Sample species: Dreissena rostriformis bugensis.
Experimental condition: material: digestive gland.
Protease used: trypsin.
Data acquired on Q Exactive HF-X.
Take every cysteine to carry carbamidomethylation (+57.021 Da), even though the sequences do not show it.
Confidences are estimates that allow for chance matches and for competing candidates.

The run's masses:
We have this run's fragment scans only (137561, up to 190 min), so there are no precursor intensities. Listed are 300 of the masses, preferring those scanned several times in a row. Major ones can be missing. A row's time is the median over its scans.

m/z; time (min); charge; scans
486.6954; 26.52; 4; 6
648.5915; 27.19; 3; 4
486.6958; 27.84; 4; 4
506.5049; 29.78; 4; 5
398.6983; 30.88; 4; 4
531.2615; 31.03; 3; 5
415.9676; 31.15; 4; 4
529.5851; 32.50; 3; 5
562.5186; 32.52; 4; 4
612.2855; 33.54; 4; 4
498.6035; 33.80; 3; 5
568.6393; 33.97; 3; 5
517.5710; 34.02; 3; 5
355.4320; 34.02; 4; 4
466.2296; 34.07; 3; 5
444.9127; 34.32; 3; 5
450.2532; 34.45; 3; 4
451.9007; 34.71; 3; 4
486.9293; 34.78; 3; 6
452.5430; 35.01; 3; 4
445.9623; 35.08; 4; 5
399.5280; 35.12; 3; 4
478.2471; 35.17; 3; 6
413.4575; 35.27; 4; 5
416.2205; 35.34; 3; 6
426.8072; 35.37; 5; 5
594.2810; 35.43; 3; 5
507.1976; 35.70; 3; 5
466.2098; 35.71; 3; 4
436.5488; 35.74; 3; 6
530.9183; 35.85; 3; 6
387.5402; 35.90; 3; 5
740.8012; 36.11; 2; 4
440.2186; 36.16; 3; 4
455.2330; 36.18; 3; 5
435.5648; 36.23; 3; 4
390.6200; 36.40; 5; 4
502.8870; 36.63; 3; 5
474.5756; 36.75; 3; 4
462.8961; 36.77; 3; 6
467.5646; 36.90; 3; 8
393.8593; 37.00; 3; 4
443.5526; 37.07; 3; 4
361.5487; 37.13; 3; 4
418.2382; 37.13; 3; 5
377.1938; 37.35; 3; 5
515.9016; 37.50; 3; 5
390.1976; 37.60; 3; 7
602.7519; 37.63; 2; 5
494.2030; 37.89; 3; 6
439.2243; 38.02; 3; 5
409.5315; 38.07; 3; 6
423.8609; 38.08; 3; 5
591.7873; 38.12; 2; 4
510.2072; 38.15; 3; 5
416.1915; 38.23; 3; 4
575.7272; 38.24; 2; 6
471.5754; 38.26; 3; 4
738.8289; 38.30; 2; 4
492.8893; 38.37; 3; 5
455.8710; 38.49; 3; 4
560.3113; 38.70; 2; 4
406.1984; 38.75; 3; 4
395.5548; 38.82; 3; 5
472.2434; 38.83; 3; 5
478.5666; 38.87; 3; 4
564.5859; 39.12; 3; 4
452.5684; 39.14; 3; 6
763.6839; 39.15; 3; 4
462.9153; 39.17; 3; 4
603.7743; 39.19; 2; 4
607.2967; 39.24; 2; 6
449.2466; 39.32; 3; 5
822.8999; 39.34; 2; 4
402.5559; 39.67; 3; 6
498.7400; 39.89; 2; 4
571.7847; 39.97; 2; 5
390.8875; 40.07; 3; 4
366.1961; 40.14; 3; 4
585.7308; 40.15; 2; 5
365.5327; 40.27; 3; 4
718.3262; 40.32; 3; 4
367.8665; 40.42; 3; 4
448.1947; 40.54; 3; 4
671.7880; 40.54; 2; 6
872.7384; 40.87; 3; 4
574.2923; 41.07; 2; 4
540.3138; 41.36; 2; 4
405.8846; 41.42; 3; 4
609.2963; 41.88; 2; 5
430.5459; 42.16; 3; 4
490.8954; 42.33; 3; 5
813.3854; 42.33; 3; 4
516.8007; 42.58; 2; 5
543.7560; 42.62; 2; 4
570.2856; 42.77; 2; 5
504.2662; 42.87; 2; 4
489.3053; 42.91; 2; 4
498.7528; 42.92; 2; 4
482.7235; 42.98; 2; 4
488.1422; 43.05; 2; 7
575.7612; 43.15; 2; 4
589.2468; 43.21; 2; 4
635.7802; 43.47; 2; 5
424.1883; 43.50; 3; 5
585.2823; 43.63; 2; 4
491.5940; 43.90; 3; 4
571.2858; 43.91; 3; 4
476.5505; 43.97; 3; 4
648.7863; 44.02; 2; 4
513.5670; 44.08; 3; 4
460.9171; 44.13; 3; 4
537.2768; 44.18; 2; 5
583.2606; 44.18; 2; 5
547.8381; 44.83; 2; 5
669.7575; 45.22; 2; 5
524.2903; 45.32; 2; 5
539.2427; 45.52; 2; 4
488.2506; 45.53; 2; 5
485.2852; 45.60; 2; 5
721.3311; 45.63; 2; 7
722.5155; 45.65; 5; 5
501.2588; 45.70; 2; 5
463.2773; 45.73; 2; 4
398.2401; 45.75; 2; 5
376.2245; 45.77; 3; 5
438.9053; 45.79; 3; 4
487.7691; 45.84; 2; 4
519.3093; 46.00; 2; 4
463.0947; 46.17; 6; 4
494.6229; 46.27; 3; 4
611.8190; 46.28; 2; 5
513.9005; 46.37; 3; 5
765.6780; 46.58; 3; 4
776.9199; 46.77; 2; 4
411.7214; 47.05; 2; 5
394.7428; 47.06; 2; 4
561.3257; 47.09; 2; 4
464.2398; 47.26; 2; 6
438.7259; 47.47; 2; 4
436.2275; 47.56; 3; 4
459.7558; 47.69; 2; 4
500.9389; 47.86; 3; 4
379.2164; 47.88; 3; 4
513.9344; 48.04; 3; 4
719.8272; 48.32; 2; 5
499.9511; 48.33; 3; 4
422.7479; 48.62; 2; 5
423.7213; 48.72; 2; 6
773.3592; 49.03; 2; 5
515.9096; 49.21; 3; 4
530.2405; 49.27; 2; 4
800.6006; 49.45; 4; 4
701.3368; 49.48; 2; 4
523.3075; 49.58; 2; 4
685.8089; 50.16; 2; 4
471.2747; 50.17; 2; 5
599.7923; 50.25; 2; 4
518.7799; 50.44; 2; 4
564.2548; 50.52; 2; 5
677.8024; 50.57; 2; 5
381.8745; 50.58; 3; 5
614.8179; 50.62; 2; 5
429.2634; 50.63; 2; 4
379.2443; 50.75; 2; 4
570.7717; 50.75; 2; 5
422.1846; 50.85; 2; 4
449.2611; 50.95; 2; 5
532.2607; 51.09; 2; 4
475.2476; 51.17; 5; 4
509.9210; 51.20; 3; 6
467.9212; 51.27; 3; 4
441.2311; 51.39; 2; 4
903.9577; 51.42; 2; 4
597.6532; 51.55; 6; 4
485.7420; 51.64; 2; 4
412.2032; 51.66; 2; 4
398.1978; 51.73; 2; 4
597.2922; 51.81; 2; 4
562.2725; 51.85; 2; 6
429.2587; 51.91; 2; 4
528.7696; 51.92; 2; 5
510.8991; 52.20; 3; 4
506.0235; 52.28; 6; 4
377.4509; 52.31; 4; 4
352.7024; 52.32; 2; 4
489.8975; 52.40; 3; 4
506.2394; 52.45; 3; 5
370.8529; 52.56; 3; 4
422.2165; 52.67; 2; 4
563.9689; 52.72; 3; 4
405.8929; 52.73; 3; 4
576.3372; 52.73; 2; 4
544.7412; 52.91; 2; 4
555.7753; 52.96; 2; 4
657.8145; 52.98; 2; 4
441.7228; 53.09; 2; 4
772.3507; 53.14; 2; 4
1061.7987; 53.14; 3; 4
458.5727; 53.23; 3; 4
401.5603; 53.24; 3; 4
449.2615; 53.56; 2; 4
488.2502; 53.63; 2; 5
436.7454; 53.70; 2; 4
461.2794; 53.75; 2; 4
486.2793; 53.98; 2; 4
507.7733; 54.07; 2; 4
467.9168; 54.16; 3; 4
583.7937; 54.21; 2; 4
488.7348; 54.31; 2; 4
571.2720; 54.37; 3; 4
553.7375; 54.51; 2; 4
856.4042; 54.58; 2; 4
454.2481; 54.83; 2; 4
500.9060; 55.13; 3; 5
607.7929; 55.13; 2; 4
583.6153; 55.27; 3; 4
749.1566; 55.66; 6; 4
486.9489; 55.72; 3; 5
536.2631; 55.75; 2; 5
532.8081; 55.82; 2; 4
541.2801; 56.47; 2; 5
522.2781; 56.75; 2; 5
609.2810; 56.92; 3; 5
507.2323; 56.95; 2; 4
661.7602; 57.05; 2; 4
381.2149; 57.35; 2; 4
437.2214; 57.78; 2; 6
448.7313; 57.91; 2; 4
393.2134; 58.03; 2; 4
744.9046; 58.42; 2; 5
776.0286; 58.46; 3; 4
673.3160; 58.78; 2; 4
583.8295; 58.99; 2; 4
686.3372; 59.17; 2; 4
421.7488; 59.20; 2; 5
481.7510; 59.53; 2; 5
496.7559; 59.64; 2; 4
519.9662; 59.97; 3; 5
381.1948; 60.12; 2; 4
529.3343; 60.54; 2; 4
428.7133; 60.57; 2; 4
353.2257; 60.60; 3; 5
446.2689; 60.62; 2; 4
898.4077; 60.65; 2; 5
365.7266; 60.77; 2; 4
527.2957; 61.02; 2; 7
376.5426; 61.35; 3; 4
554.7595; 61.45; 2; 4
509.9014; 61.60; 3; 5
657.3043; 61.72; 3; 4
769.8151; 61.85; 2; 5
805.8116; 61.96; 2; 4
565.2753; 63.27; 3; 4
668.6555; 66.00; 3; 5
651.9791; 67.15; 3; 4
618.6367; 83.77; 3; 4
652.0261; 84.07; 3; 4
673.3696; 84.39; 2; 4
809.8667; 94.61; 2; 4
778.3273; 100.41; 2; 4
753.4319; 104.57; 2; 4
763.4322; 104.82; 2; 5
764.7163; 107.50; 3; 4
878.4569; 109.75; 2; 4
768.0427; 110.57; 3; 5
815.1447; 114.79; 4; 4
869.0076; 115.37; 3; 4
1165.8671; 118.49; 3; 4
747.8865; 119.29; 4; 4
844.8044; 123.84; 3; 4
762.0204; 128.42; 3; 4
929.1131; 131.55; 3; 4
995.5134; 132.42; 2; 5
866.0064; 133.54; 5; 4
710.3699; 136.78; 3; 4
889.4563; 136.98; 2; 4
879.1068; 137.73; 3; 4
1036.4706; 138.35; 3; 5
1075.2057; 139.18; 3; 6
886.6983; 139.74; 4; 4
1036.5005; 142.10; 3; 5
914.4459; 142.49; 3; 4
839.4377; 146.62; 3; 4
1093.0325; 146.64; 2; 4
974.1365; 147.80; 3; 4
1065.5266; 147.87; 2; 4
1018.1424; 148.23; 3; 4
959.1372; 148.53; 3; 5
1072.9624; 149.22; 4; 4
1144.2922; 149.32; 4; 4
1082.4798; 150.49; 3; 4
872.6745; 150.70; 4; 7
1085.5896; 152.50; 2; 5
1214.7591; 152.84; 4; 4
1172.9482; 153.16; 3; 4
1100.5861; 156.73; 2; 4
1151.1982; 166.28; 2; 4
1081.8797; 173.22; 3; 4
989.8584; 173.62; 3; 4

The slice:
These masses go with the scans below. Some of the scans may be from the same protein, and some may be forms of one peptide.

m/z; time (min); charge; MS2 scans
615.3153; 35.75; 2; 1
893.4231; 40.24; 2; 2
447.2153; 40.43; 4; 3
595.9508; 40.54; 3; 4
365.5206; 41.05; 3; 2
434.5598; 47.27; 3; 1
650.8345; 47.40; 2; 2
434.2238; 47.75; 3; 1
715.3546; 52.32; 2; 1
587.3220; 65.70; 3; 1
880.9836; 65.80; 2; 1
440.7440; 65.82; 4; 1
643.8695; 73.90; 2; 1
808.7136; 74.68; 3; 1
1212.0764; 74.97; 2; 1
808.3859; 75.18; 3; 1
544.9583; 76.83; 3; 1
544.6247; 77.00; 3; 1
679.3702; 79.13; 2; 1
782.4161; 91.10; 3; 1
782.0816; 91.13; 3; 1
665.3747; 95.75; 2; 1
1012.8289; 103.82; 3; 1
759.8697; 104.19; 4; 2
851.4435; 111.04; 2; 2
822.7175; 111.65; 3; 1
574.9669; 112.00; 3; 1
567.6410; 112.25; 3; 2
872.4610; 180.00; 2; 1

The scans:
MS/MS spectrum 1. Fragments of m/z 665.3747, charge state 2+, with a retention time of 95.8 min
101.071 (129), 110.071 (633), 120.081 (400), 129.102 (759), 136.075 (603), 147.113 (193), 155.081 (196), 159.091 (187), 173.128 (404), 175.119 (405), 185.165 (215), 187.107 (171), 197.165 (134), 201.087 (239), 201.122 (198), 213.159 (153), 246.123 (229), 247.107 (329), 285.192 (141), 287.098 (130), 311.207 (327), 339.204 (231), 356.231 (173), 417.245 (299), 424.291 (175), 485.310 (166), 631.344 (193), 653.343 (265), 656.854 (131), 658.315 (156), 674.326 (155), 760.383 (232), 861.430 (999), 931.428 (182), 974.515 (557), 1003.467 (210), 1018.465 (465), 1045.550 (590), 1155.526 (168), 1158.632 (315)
Possible identities: {"[Carbamyl]-KLAITEVDLER": "85%"}
Peak assignments:
y7	861.430
y9	1045.550
y8	974.515
y1	175.119
y10	1158.632
y3	417.245
y6	760.383
b3-NH3	339.204
y5	631.344
b3	356.231
b2	285.192
p-NH3²⁺	656.854

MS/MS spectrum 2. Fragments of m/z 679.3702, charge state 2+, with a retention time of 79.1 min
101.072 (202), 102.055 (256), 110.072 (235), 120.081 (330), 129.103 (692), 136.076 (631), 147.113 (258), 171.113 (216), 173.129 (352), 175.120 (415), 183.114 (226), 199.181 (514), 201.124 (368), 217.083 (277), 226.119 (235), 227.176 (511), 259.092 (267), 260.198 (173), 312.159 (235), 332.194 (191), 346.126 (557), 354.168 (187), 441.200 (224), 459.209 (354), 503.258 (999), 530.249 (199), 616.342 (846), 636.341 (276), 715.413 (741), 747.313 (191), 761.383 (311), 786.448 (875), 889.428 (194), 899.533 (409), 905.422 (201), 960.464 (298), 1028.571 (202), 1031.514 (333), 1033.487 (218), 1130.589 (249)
Possible identities: {"LSEELAVIGNNAK": "99%"}
Peak assignments:
y5	503.258
y8	786.448
y6	616.342
y7	715.413
y1-H2O	129.103
internal SEE	346.126
y9	899.533
b2	201.124
b4	459.209
a2	173.129
internal SE	217.083
internal EE	259.092
y1	147.113
imm E	102.055
b3-H2O	312.159
b2-H2O	183.114
b4-H2O	441.200
internal AV	171.113
y10	1028.571
y3	332.194

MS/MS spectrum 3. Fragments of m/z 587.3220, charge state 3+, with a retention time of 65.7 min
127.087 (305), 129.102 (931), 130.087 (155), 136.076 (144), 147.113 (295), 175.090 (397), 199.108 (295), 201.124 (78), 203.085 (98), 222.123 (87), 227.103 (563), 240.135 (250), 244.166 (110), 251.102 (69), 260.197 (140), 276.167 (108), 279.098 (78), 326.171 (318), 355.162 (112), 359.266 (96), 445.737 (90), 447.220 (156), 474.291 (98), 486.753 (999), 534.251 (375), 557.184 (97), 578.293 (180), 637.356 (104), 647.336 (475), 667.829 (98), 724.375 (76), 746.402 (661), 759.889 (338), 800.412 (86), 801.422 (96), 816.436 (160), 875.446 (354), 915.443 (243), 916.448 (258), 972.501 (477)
Possible identities: {"KLAITEVDLERSETR": "90%"}
Peak assignments:
y13²⁺	759.889
y14²⁺	816.436
y2	276.167
y11²⁺	667.829
y7²⁺	445.737
y12²⁺	724.375
Probably mixed in: AMPEVLSGQDK/2 at m/z 587.79, with y1 147.113, b2 203.085, y4 447.220, y5 534.251, y6 647.336, y7 746.402, y8 875.446, y9 972.501

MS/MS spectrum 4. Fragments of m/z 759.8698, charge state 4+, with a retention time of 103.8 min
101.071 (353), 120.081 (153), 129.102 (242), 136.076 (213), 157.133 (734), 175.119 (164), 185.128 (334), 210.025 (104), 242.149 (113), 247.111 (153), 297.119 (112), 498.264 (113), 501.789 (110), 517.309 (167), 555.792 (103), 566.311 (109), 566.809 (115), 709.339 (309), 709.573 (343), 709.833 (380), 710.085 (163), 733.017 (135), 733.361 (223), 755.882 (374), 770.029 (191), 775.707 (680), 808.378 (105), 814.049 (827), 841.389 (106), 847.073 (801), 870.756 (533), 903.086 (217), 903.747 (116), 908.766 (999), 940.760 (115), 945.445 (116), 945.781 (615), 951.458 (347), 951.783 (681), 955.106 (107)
Possible identities: {"ALQNAVDQASQREDSYEETIRDLTQR": "99%"}
Peak assignments:
y23³⁺	908.766
y20³⁺	814.049
y21³⁺	847.073
a2	157.133
y19³⁺	775.707
y22³⁺	870.756
y12²⁺	755.882
imm Q	101.071
y24³⁺	951.458
b2	185.128
y17³⁺	709.339
imm Y	136.076
y4	517.309
y1	175.119
y18³⁺	733.017
y9²⁺ isotope	566.809
internal LQ	242.149
b5	498.264
y8²⁺	501.789
y9²⁺	566.311

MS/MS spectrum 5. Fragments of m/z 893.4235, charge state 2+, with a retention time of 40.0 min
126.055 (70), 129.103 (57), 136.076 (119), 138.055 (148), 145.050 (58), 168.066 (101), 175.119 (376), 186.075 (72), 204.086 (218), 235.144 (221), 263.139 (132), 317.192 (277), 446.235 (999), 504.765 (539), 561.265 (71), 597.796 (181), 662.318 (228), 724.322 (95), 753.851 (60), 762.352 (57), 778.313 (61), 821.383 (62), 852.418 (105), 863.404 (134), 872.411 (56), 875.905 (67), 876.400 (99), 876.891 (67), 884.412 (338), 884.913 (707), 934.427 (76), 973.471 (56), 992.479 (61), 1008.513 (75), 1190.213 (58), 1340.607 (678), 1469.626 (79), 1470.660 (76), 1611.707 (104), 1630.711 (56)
Possible identities: {"YVAEEADRKYDEAAR": "99%"}
Peak assignments:
y4	446.235
p-NH3²⁺	884.913
b11	1340.607
y8²⁺	504.765
y1	175.119
p-H2O²⁺	884.412
y3	317.192
y11²⁺	662.318
a2	235.144
y10²⁺	597.796
b2	263.139
imm Y	136.076
y7	852.418
b14	1611.707
y6	724.322
b12	1469.626
b8	934.427
y8	1008.513
y5	561.265
b7	778.313
y13-NH3²⁺	753.851
y13²⁺	762.352

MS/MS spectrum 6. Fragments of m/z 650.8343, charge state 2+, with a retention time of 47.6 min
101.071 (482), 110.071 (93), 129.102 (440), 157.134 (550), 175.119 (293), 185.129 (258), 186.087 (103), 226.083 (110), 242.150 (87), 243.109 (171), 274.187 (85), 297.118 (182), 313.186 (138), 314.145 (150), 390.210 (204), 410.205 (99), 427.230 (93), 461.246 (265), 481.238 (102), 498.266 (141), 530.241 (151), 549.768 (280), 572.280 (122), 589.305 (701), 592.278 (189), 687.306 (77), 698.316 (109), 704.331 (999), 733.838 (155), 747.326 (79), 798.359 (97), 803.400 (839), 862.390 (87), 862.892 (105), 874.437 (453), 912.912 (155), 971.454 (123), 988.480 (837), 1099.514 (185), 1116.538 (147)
Against scan 4, this peptide measures about 1735.80 Da lighter. Shared peaks include that scan's b2, b5 and y1.
Possible identities: {"ALQNAVDQASQR": "99%"}
Peak assignments:
y6	704.331
y7	803.400
y9	988.480
y5	589.305
a2	157.134
imm Q	101.071
y8	874.437
y1	175.119
y10-H2O²⁺	549.768
y4	461.246
b2	185.129
y3	390.210
y10-NH3	1099.514
internal QN	243.109
internal QNA	314.145
y10	1116.538
b5	498.266
b3	313.186
y9-NH3	971.454
y5-NH3	572.280
internal NA	186.087
b5-NH3	481.238
b4-NH3	410.205
b4	427.230
internal LQ	242.150
y6-NH3	687.306

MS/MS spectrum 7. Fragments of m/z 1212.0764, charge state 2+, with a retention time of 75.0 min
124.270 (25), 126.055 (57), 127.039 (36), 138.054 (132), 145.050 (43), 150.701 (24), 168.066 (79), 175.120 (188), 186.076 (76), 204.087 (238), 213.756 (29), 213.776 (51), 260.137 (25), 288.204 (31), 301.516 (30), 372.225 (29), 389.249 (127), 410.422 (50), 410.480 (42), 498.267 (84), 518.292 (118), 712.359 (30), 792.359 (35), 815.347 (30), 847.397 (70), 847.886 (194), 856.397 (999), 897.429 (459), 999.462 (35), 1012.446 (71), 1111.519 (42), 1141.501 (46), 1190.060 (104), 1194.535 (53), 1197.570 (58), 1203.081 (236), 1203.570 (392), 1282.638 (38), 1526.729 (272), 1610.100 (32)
Possible identities: {"ALQNAVDQASQREDSYEETIR": "99%"}
Peak assignments:
y14²⁺	856.397
y7	897.429
p-NH3²⁺	1203.570
b14	1526.729
p-H2O²⁺	1203.081
y14-NH3²⁺	847.886
y1	175.120
y3	389.249
y4	518.292
b5	498.267
y8	1012.446
y14-H2O²⁺	847.397
y9	1141.501
y19-NH3²⁺	1111.519
b12	1282.638
y13²⁺	792.359
y2	288.204
b7	712.359
y3-NH3	372.225

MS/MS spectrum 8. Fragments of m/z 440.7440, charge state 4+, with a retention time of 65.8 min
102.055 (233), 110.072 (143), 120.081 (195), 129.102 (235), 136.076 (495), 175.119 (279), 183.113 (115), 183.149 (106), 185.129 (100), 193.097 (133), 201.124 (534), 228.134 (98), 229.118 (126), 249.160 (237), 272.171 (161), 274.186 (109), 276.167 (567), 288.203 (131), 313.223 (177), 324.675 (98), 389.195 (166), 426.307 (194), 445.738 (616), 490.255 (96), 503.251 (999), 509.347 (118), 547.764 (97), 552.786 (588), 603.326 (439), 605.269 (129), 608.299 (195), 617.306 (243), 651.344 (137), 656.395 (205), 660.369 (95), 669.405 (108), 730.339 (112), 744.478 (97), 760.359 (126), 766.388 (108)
Possible identities: {"KLAITEVDLERSETR": "99%"}
Peak assignments:
y8²⁺	503.251
y7²⁺	445.738
y9²⁺	552.786
y2	276.167
internal EV-CO	201.124
y1	175.119
y10²⁺	617.306
imm E	102.055
b6	656.395
y10-H2O²⁺	608.299
b4	426.307
b3	313.223
y6²⁺	389.195
y6-NH3	760.359
internal EV	229.118
b5-H2O	509.347
internal LA	185.129
y5²⁺	324.675

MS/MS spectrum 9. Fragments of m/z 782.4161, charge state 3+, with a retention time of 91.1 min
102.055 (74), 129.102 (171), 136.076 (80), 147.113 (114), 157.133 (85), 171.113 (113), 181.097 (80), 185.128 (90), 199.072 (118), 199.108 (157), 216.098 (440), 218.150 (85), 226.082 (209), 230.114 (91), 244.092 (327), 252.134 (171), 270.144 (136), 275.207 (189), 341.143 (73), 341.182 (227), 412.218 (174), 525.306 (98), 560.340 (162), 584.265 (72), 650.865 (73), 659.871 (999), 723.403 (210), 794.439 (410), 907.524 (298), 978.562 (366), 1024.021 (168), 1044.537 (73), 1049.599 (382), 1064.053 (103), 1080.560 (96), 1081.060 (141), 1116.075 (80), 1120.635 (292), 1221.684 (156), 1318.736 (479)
Possible identities: {"LAITEVDLERSETRLEAAEAK at M+1": "90%"}
Peak assignments:
y1-H2O	129.102
y18²⁺	1024.021
y19²⁺ isotope	1081.060
y1	147.113
b19²⁺	1064.053
y19²⁺	1080.560
b2	185.128
a2	157.133
y2	218.150
y20²⁺	1116.075
imm E	102.055

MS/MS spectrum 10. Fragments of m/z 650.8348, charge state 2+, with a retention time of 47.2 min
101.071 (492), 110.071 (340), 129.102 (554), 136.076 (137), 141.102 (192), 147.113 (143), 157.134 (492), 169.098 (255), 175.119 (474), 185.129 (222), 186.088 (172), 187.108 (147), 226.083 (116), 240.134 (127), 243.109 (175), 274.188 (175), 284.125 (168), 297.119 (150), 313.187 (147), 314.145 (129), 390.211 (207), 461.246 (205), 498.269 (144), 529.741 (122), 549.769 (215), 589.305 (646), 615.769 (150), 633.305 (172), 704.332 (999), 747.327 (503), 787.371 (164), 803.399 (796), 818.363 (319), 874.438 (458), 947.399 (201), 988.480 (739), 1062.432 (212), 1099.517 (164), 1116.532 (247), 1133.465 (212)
Same precursor as scan 6 and at about the same time. Recurring here: scan 6's y3, y4, y5, y6, y7, y8, y9 and y10.
Possible identities: {"ALQNAVDQASQR": "99%"}
Peak assignments:
y6	704.332
y7	803.399
y9	988.480
y5	589.305
a2	157.134
imm Q	101.071
y1	175.119
y8	874.438
y10	1116.532
b2	185.129
y10-H2O²⁺	549.769
y3	390.211
y4	461.246
internal QN	243.109
internal NA	186.088
y10-NH3	1099.517
b3	313.187
b5	498.269
internal QNA	314.145

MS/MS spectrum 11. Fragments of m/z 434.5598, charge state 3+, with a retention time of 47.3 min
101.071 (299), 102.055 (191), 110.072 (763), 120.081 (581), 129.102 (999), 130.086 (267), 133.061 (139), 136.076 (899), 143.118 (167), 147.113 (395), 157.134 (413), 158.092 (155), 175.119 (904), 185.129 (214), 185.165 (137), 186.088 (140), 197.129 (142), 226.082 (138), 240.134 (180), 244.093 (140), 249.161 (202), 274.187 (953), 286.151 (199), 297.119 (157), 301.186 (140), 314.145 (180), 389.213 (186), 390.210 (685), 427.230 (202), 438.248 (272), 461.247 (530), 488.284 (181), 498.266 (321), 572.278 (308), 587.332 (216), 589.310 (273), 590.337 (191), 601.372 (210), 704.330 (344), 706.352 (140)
Possible identities: {"ALQNAVDQASQR at M+1": "99%"}
Peak assignments:
y1	175.119
y3	390.210
y4	461.247
a2	157.134
y6	704.330
b5	498.266
y5-NH3	572.278
imm Q	101.071
y5	589.310
b2	185.129
b4	427.230
y2-NH3	286.151
internal QNA	314.145
y1-NH3	158.092

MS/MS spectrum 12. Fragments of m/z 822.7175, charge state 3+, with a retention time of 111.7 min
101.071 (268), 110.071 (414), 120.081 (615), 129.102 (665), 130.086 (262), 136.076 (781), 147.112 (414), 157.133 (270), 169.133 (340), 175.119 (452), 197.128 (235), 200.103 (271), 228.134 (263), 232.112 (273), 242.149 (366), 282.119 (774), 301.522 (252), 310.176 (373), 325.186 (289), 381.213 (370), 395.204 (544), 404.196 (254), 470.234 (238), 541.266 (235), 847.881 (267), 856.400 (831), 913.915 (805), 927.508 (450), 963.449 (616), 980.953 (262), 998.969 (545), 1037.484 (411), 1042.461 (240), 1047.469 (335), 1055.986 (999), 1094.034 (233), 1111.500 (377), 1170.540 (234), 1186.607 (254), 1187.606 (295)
Possible identities: {"[Carbamyl]-ALQNAVDQASQREDSYEETIR": "25%"}
Peak assignments:
y18²⁺	1055.986
y14²⁺	856.400
y15²⁺	913.915
imm Y	136.076
y16²⁺	963.449
y17²⁺	998.969
y1	175.119
y19-NH3²⁺	1111.500
internal LQ	242.149
y18-NH3²⁺	1047.469
internal QA	200.103
imm Q	101.071
y14-NH3²⁺	847.881
b2	228.134
b4	470.234
b5	541.266

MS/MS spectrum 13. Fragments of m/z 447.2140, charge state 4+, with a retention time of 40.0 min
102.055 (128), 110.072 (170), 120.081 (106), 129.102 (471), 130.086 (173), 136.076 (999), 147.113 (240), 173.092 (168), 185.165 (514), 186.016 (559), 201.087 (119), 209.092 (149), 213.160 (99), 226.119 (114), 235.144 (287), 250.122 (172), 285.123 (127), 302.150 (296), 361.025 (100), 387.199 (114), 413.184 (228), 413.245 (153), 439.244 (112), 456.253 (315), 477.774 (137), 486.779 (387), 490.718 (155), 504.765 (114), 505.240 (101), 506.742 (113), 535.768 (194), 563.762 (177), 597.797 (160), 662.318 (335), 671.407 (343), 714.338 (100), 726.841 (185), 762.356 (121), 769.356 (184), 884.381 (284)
Same neutral mass as scan 5, at another charge and at about the same time. Shared peaks include that scan's y8²⁺, y10²⁺, y11²⁺ and y13²⁺.
Possible identities: {"YVAEEADRKYDEAAR": "90%"}
Peak assignments:
imm Y	136.076
y11²⁺	662.318
a2	235.144
y12²⁺	726.841
y10²⁺	597.797
imm E	102.055
y13²⁺	762.356
y8²⁺	504.765

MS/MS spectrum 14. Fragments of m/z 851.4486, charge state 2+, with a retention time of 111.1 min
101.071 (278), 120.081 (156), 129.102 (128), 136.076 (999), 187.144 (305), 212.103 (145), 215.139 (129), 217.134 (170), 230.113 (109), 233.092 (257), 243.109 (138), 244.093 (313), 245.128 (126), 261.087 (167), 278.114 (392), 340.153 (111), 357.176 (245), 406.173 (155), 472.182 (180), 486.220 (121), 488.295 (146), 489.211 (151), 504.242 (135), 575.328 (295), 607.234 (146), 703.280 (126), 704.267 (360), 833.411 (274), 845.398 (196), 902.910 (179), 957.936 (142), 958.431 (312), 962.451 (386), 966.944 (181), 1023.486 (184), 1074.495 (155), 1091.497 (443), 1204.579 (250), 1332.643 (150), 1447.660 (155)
Possible identities: unassigned

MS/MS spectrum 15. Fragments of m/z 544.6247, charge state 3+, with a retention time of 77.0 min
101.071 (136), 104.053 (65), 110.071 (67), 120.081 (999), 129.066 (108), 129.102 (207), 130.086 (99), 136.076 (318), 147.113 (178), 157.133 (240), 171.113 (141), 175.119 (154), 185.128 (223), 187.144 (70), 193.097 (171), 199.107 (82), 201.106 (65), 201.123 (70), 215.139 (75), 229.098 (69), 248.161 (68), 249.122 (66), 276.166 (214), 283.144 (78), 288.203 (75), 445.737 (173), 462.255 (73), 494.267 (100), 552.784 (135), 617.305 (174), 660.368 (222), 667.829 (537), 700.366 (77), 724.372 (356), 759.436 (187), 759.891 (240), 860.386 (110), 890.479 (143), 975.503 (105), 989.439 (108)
Compared with scan 3, this peptide measures about 128.09 Da lighter. Shared peaks include scan 3's y2, y7²⁺, y11²⁺, y12²⁺ and y13²⁺.
Possible identities: {"LAITEVDLERSETR": "99%"}
Peak assignments:
y11²⁺	667.829
y12²⁺	724.372
a2	157.133
y13²⁺	759.891
b2	185.128
y2	276.166
y10²⁺	617.305
y7²⁺	445.737
y1	175.119
y9²⁺	552.784

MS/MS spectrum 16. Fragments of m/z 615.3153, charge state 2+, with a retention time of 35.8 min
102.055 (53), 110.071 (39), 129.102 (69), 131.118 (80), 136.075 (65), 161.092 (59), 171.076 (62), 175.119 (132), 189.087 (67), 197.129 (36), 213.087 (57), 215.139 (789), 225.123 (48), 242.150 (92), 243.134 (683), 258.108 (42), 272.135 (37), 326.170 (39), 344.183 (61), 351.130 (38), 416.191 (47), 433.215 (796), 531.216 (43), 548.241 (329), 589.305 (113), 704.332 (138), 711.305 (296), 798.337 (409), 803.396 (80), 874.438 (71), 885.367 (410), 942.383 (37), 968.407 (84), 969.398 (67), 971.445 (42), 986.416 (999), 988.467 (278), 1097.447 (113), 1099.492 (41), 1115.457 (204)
Compared with scan 6, the neutral mass is about 71.04 Da lighter. Recurring here: that scan's y1, y5, y6, y7 and y8. Moved by the same mass: scan 6's b3 to 242.150 (b2 here).
Possible identities: {"LQNAVDQASQR": "90%"}
Peak assignments:
y6	704.332
y1	175.119
y5	589.305
b2	242.150
y7	803.396
y8	874.438
b2-NH3	225.123
y9-NH3	971.445

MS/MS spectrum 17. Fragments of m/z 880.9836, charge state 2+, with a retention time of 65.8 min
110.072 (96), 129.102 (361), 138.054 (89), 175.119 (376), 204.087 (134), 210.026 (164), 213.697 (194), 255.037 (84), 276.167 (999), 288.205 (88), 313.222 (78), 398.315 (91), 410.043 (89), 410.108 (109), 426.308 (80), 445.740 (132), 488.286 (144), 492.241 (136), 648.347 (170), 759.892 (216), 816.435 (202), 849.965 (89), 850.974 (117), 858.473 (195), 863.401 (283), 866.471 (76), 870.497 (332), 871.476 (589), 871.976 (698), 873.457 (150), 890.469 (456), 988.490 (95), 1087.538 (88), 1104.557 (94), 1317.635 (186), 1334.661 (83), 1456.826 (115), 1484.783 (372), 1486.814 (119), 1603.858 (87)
Possible identities: {"KLAITEVDLERSETR at M+1": "99%"}
Peak assignments:
y2	276.167
p-NH3²⁺	871.976
p-H2O²⁺	871.476
y7	890.469
y1	175.119
b13	1484.783
b8	870.497
y13²⁺	759.892
y14²⁺	816.435
y11-NH3	1317.635
y5	648.347
y7-NH3	873.457
y4	492.241
y7²⁺	445.740
y9	1104.557
a4	398.315
y9-NH3	1087.538
y11	1334.661
b4	426.308
b3	313.222

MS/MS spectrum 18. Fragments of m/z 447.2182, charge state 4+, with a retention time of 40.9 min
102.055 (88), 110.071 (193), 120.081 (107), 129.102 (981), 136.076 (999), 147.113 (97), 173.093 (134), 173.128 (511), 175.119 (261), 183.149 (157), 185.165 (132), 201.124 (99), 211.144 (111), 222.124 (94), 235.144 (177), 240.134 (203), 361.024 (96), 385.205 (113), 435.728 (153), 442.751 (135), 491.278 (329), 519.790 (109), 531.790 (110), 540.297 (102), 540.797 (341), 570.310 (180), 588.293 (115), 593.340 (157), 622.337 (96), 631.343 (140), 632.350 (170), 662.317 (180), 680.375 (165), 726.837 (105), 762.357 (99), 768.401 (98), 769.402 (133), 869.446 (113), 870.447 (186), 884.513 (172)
Same neutral mass as scan 5, at another charge. The peaks in common include scan 5's y1, y11²⁺ and y13²⁺.
Possible identities: {"YVAEEADRKYDEAAR": "90%"}
Peak assignments:
imm Y	136.076
y1	175.119
y11²⁺	662.317
a2	235.144
y12²⁺	726.837
y13²⁺	762.357
imm E	102.055

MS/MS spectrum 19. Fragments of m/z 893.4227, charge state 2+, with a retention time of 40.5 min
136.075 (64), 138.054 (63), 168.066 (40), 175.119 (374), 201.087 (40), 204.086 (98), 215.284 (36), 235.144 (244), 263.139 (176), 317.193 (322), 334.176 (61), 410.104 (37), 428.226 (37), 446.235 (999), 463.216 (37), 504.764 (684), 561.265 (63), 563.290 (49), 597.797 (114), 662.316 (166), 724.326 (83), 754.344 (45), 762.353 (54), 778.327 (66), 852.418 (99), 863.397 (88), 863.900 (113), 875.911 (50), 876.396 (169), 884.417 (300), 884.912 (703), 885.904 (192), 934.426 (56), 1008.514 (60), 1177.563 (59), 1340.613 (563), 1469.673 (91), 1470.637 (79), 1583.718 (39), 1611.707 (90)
Same precursor as scan 5 and at about the same time. The peaks in common include scan 5's y5, y6, y7, y8, y8²⁺, y10²⁺, y11²⁺ and y13²⁺.
Possible identities: {"YVAEEADRKYDEAAR": "99%"}
Peak assignments:
y4	446.235
p-NH3²⁺	884.912
y8²⁺	504.764
b11	1340.613
y1	175.119
y3	317.193
p-H2O²⁺	884.417
a2	235.144
b2	263.139
y11²⁺	662.316
y10²⁺	597.797
y7	852.418
b14	1611.707
y6	724.326
b7	778.327
imm Y	136.075
y5	561.265
b3	334.176
y8	1008.514
y10-NH3	1177.563
b8	934.426
y13²⁺	762.353
internal DRKY	563.290
internal AE	201.087
y4-H2O	428.226
b4	463.216

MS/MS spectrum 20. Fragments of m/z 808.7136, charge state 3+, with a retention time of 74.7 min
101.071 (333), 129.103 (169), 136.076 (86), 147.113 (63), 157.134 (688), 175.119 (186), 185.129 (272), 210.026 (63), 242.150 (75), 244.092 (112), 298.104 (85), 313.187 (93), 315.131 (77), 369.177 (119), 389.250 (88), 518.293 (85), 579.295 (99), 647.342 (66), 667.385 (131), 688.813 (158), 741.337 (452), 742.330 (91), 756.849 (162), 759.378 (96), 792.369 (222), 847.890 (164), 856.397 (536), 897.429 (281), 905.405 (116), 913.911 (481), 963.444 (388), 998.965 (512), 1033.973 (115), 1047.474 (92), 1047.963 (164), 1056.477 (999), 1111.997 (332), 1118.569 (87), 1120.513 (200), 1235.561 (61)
Compared with scan 7, the neutral mass is about 0.98 Da heavier. Recurring here: scan 7's y1, y3, y4, y7, y13²⁺ and y14²⁺.
Possible identities: {"ALQN[Deamidated]AVDQASQREDSYEETIR": "99%"}
Peak assignments:
y18²⁺	1056.477
a2	157.134
y14²⁺	856.397
y17²⁺	998.965
y15²⁺	913.911
y16²⁺	963.444
imm Q	101.071
y19-NH3²⁺	1111.997
y7	897.429
b2	185.129
y13²⁺	792.369
y19²⁺	1120.513
y1	175.119
y18-NH3²⁺	1047.963
y14-NH3²⁺	847.890
y12²⁺	756.849
y15-NH3²⁺	905.405
internal QN[Deamidated]	244.092
b3	313.187
y18-H2O²⁺	1047.474
y3	389.250
imm Y	136.076
y4	518.293
internal QN[Deamidated]A	315.131
internal LQ	242.150
y5	647.342

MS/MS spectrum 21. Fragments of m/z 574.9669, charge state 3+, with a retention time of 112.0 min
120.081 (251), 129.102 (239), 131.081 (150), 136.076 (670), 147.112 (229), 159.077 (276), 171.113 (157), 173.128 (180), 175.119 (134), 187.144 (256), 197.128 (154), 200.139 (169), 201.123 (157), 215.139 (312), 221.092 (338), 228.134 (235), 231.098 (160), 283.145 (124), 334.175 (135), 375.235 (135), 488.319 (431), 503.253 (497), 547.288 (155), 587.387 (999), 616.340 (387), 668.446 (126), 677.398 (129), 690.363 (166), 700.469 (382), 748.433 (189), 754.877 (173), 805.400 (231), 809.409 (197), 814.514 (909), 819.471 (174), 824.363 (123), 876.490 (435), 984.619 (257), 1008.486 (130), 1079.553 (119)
Relative to scan 2, this peptide measures about 365.15 Da heavier. The peaks in common include scan 2's y1, y5 and y6. Moved by the same mass: that scan's b4 to 824.363 (b7 here).
Possible identities: {"ITELSEELAVIGNNAK with a sodium ion in place of a proton (+21.982 Da); the site is not settled": "90%"}
Peak assignments:
y5	503.253
y6	616.340
b2	215.139
a2	187.144
y1-H2O	129.102
y15²⁺	805.400
y1	147.112
y14²⁺	754.877
y2-H2O	200.139
y13²⁺	690.363
y2-NH3	201.123
b2-H2O	197.128
b9	1008.486
b7	824.363

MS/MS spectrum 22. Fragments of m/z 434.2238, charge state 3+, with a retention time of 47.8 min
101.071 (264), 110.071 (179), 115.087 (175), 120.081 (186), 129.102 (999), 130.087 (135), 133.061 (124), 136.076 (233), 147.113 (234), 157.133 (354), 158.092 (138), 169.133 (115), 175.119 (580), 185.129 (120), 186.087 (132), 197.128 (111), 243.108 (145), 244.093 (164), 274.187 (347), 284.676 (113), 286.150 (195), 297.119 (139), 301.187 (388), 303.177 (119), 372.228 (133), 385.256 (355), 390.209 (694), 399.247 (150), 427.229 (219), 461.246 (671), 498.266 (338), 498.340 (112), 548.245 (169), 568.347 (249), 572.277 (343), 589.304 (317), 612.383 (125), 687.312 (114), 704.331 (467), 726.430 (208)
Same neutral mass as scan 6, in a different charge state and at about the same time. Shared peaks include scan 6's b2, b4, b5, y1, y3, y4, y5 and y6.
Possible identities: {"ALQNAVDQASQR": "99%"}
Peak assignments:
y3	390.209
y4	461.246
y1	175.119
y6	704.331
a2	157.133
y5-NH3	572.277
b5	498.266
y5	589.304
imm Q	101.071
b4	427.229
y2-NH3	286.150
internal DQ	244.093
internal QN	243.108
y1-NH3	158.092
internal NA	186.087
b2	185.129
y2	303.177
y6-NH3	687.312

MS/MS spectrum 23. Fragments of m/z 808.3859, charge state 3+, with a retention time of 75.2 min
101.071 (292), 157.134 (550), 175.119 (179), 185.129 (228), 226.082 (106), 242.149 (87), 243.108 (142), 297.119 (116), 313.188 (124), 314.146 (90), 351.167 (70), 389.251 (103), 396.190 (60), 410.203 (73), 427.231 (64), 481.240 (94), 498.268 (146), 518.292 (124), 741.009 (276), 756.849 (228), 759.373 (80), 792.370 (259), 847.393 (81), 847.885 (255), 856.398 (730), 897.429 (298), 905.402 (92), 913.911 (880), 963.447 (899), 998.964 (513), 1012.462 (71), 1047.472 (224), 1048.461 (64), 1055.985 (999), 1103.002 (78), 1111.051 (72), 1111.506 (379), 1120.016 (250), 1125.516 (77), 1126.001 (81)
Same neutral mass as scan 7, at another charge and at about the same time. The peaks in common include scan 7's b5, y1, y3, y4, y7, y8, y13²⁺ and y14²⁺.
Possible identities: {"ALQNAVDQASQREDSYEETIR": "99%"}
Peak assignments:
y18²⁺	1055.985
y16²⁺	963.447
y15²⁺	913.911
y14²⁺	856.398
a2	157.134
y17²⁺	998.964
y19-NH3²⁺	1111.506
y7	897.429
imm Q	101.071
y13²⁺	792.370
y14-NH3²⁺	847.885
y19²⁺	1120.016
y12²⁺	756.849
b2	185.129
y18-NH3²⁺	1047.472
y1	175.119
b5	498.268
internal QN	243.108
y4	518.292
b3	313.188
y3	389.251
b5-NH3	481.240
y15-NH3²⁺	905.402
internal QNA	314.146
internal LQ	242.149
y14-H2O²⁺	847.393
b4-NH3	410.203
y8	1012.462
b4	427.231

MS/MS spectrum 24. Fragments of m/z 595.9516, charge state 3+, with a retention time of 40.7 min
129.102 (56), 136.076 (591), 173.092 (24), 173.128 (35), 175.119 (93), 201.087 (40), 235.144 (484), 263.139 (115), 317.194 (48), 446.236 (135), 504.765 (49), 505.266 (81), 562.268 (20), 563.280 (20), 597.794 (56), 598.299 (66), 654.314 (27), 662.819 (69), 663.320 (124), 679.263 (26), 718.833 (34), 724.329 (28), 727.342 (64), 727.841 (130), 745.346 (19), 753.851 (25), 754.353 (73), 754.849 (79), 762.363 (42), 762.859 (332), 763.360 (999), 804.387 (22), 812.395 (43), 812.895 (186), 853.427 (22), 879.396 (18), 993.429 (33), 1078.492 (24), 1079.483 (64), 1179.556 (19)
The same neutral mass as scan 5, at another charge. The peaks in common include that scan's b2, y1, y3, y4, y6, y8²⁺, y10²⁺ and y13²⁺.
Possible identities: {"YVAEEADRKYDEAAR": "99%"}
Peak assignments:
imm Y	136.076
a2	235.144
y4	446.236
b2	263.139
y1	175.119
y10²⁺ isotope	598.299
y10²⁺	597.794
y8²⁺	504.765
y3	317.194
y13²⁺	762.363
y6	724.329
y13-NH3²⁺	753.851

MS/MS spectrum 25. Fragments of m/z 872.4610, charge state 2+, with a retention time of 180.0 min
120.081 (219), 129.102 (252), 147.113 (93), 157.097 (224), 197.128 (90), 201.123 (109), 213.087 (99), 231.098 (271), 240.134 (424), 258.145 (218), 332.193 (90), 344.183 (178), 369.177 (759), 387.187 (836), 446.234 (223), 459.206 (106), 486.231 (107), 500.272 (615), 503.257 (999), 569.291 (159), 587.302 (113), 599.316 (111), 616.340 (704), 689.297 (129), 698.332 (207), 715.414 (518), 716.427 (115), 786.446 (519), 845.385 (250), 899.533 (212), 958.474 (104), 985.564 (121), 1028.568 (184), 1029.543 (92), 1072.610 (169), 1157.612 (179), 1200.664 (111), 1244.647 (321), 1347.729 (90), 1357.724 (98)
Compared with scan 21, this peptide measures about 21.03 Da heavier. Recurring here: that scan's y1, y5 and y6. Moved by the same mass: scan 21's b7 to 845.385.
Possible identities: {"[Carbamyl]-ITELSEELAVIGNNAK": "90%"}
Peak assignments:
y5	503.257
b3	387.187
b3-H2O	369.177
y6	616.340
b4	500.272
y8	786.446
y7	715.414
b2-H2O	240.134
y12	1244.647
internal TE	231.098
a1	129.102
b7	845.385
b1	157.097
y4	446.234
b2	258.145
y9	899.533
b6-H2O	698.332
y10	1028.568
y11	1157.612
internal TEL	344.183
b5-H2O	569.291
b5	587.302
y6-NH3	599.316
y2-NH3	201.123
y5-NH3	486.231
internal ELSE	459.206
b8	958.474
internal TE-H2O	213.087
y13	1357.724
y1	147.113
y3	332.193

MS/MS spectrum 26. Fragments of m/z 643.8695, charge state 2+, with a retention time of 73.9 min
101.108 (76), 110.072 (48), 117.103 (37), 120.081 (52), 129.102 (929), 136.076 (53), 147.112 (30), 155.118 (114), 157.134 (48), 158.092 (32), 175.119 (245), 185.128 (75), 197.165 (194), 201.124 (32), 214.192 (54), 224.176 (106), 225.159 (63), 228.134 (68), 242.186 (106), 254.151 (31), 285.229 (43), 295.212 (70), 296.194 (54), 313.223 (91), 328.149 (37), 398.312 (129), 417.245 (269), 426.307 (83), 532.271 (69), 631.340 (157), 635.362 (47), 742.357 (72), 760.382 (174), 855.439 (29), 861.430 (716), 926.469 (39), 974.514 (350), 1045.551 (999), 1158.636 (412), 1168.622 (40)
Against scan 1, this peptide measures about 43.01 Da lighter. Recurring here: that scan's y1, y3, y5, y6, y7, y8, y9 and y10. Moved by the same mass: that scan's b2 to 242.186, b3 to 313.223.
Possible identities: {"KLAITEVDLER": "99%"}
Peak assignments:
y9	1045.551
y7	861.430
y10	1158.636
y8	974.514
y3	417.245
y1	175.119
y6	760.382
y5	631.340
a4	398.312
b2	242.186
b2-H2O	224.176
b3	313.223
b4	426.307
a1	101.108
internal LA	185.128
b3-H2O	295.212
y4	532.271
b2-NH3	225.159
b3-NH3	296.194
a2	214.192
internal LA-CO	157.134
a3	285.229
y1-NH3	158.092

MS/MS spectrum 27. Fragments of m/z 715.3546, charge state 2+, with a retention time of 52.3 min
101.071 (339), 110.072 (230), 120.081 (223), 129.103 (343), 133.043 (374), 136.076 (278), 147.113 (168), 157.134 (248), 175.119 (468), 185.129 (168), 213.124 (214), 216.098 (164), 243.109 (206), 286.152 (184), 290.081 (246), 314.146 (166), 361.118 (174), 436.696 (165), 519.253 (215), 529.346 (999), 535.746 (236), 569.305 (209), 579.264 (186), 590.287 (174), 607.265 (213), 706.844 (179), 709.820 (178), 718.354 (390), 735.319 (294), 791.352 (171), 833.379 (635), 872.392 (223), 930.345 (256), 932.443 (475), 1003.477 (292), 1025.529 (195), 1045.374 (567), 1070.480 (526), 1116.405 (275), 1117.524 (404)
Relative to scan 10, this peptide measures about 129.04 Da heavier. Shared peaks include scan 10's b2. Moved by the same mass: scan 10's y3 to 519.253 (y4 here), y4 to 590.287 (y5 here), y5 to 718.354 (y6 here), y6 to 833.379 (y7 here), y7 to 932.443 (y8 here).
Possible identities: {"ALQNAVDQASQRE": "99%"}
Peak assignments:
y7	833.379
y8	932.443
y10	1117.524
y6	718.354
imm Q	101.071
y9	1003.477
a2	157.134
y4	519.253
y2-H2O	286.152
p-NH3²⁺	706.844
y5	590.287
b2	185.129
internal QNA	314.146

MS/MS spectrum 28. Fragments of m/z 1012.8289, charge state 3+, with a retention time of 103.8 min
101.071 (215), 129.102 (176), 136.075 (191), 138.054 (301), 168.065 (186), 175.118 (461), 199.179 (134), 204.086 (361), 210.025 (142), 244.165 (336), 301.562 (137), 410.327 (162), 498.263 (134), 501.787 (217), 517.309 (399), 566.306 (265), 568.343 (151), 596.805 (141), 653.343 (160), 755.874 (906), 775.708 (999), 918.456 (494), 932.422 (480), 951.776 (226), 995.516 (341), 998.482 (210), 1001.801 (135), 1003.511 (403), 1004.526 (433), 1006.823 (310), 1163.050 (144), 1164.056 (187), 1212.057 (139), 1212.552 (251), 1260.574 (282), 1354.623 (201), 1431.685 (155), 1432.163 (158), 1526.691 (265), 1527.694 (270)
Same neutral mass as scan 4, at another charge and at about the same time. Shared peaks include scan 4's b5, y1, y4, y8²⁺, y9²⁺ and y12²⁺.
Possible identities: {"ALQNAVDQASQREDSYEETIRDLTQR": "90%"}
Peak assignments:
y12²⁺	755.874
y1	175.118
y4	517.309
p-H2O³⁺	1006.823
b22²⁺	1260.574
b14 isotope	1527.694
b14	1526.691
y9²⁺	566.306
y20-NH3²⁺ isotope	1212.552
y8²⁺	501.787
imm Q	101.071
b10	998.482
imm Y	136.075
b25²⁺	1431.685
y19²⁺	1163.050
y20-NH3²⁺	1212.057
b5	498.263

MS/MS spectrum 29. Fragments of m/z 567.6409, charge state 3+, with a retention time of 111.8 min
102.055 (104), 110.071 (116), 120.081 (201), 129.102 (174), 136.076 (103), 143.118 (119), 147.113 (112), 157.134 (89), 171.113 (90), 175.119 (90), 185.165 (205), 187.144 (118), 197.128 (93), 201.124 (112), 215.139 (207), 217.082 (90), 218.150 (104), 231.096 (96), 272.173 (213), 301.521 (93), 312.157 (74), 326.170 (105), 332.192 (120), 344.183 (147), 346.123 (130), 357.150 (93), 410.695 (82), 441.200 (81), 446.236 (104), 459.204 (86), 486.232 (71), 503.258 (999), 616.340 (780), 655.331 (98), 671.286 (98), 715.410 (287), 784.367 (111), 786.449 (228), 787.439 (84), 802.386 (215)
Against scan 21, the neutral mass is about 21.98 Da lighter. The peaks in common include scan 21's b2, y1, y5 and y6. Shifted by that mass: scan 21's b7 to 802.386.
Possible identities: {"ITELSEELAVIGNNAK": "99%"}
Peak assignments:
y5	503.258
y6	616.340
y7	715.410
y8	786.449
b7	802.386
b2	215.139
y1-H2O	129.102
b3	344.183
internal SEE	346.123
y3	332.192
internal AV-CO	143.118
a2	187.144
y1	147.113
y2-NH3	201.124
b7-H2O	784.367
b3-H2O	326.170
y2	218.150
imm E	102.055
y4	446.236
b6-H2O	655.331
internal TE	231.096
b2-H2O	197.128
internal GNNA	357.150
internal AV	171.113
internal SE	217.082
y5-NH3	486.232

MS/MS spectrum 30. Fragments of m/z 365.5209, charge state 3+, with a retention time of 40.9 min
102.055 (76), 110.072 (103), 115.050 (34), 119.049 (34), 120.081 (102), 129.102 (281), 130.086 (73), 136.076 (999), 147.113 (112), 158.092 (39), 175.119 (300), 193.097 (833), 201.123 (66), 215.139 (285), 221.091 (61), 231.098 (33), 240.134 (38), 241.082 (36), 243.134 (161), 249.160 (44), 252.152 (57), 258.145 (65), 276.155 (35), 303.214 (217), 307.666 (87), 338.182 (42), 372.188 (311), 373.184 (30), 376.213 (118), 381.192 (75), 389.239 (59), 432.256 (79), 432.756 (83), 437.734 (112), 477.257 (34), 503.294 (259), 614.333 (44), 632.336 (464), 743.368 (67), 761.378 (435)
Possible identities: unidentified

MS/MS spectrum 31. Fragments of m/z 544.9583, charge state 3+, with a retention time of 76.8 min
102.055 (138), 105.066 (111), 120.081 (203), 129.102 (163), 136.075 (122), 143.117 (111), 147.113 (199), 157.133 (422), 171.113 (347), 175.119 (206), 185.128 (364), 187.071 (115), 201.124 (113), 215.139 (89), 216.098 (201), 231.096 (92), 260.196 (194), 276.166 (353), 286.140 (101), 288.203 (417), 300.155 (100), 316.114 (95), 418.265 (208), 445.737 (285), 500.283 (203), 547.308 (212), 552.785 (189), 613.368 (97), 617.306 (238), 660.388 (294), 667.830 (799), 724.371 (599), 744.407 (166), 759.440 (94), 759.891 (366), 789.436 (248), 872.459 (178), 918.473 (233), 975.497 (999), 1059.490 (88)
Possible identities: {"LAITEVDLERSETR at M+1": "99%"}
Peak assignments:
y11²⁺	667.830
y12²⁺	724.371
a2	157.133
y13²⁺	759.891
b2	185.128
y2	276.166
y7²⁺	445.737
y10²⁺	617.306
y1	175.119
y9²⁺	552.785
y7-H2O	872.459
imm E	102.055
internal TE	231.096
internal IT	215.139

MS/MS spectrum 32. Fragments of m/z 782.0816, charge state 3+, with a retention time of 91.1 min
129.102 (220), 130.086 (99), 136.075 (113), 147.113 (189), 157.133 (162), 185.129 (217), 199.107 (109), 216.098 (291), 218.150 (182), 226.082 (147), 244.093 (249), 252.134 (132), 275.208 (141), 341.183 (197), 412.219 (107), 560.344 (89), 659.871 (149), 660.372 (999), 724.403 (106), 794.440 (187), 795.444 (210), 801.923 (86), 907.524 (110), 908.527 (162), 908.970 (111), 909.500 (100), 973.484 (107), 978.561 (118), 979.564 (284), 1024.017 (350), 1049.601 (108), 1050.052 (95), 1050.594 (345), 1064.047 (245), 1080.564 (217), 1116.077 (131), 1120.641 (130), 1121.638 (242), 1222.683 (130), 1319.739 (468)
Compared with scan 15, the neutral mass is about 712.37 Da heavier. Shared peaks include that scan's b2. Shifted by that mass, divided by the ion's charge: that scan's y7²⁺ to 801.923 (y14²⁺ here), y9²⁺ to 908.970 (y16²⁺ here), y10²⁺ to 973.484 (y17²⁺ here), y11²⁺ to 1024.017 (y18²⁺ here), y12²⁺ to 1080.564 (y19²⁺ here).
Possible identities: {"LAITEVDLERSETRLEAAEAK": "90%"}
Peak assignments:
y18²⁺	1024.017
b19²⁺	1064.047
y1-H2O	129.102
y19²⁺	1080.564
b2	185.129
y1	147.113
y2	218.150
a2	157.133
y20²⁺	1116.077
y16²⁺	908.970
y17²⁺	973.484
y1-NH3	130.086
y14²⁺	801.923

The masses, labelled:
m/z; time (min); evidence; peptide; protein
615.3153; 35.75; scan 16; LQNAVDQASQR; Tropomyosin (A0A9D4QRY0)
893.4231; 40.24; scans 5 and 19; YVAEEADRKYDEAAR; Tropomyosin (A0A9D4QRY0)
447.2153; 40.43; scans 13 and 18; YVAEEADRKYDEAAR; Tropomyosin (A0A9D4QRY0)
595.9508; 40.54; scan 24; YVAEEADRKYDEAAR; Tropomyosin (A0A9D4QRY0)
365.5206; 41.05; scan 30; unlabelled; -
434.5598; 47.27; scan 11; ALQNAVDQASQR at M+1; Tropomyosin (A0A9D4QRY0)
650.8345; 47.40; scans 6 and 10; ALQNAVDQASQR; Tropomyosin (A0A9D4QRY0)
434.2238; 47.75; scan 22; ALQNAVDQASQR; Tropomyosin (A0A9D4QRY0)
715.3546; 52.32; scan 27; ALQNAVDQASQRE; Tropomyosin (A0A9D4QRY0)
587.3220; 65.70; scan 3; KLAITEVDLERSETR; Tropomyosin (A0A9D4QRY0)
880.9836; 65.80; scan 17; KLAITEVDLERSETR at M+1; Tropomyosin (A0A9D4QRY0)
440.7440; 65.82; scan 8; KLAITEVDLERSETR; Tropomyosin (A0A9D4QRY0)
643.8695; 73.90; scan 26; KLAITEVDLER; Tropomyosin (A0A9D4QRY0)
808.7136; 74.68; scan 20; ALQN[Deamidated]AVDQASQREDSYEETIR; Tropomyosin (A0A9D4QRY0)
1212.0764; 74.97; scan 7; ALQNAVDQASQREDSYEETIR; Tropomyosin (A0A9D4QRY0)
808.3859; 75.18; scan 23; ALQNAVDQASQREDSYEETIR; Tropomyosin (A0A9D4QRY0)
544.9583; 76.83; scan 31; LAITEVDLERSETR at M+1; Tropomyosin (A0A9D4QRY0)
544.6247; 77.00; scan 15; LAITEVDLERSETR; Tropomyosin (A0A9D4QRY0)
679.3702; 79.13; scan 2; LSEELAVIGNNAK; Tropomyosin (A0A9D4QRY0)
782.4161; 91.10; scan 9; LAITEVDLERSETRLEAAEAK at M+1; Tropomyosin (A0A9D4QRY0)
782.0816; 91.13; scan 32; LAITEVDLERSETRLEAAEAK; Tropomyosin (A0A9D4QRY0)
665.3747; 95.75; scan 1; [Carbamyl]-KLAITEVDLER; Tropomyosin (A0A9D4QRY0)
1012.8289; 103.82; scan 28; ALQNAVDQASQREDSYEETIRDLTQR; Tropomyosin (A0A9D4QRY0)
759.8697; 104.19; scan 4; ALQNAVDQASQREDSYEETIRDLTQR; Tropomyosin (A0A9D4QRY0)
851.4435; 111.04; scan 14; unlabelled; -
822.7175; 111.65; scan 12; [Carbamyl]-ALQNAVDQASQREDSYEETIR (only a guess); Tropomyosin (A0A9D4QRY0), if the peptide is right
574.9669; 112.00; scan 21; ITELSEELAVIGNNAK, carrying a sodium ion in place of a proton (+21.982 Da) at an undetermined site; Tropomyosin (A0A9D4QRY0)
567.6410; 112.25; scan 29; ITELSEELAVIGNNAK; Tropomyosin (A0A9D4QRY0)
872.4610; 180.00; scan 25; [Carbamyl]-ITELSEELAVIGNNAK; Tropomyosin (A0A9D4QRY0)

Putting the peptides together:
- Scans 1, 2, 3, 4, 5, 6, 7, 8, 9, 10, 11, 13, 15, 16, 17, 18, 19, 20, 21, 22, 23, 24, 25, 26, 27, 28, 29, 31 and 32: 12 peptides of Tropomyosin (DPMN_114642, A0A9D4QRY0, Dreissena polymorpha). These scans cover residues 153-231 of its 284 residues. Scan 12 may belong here too.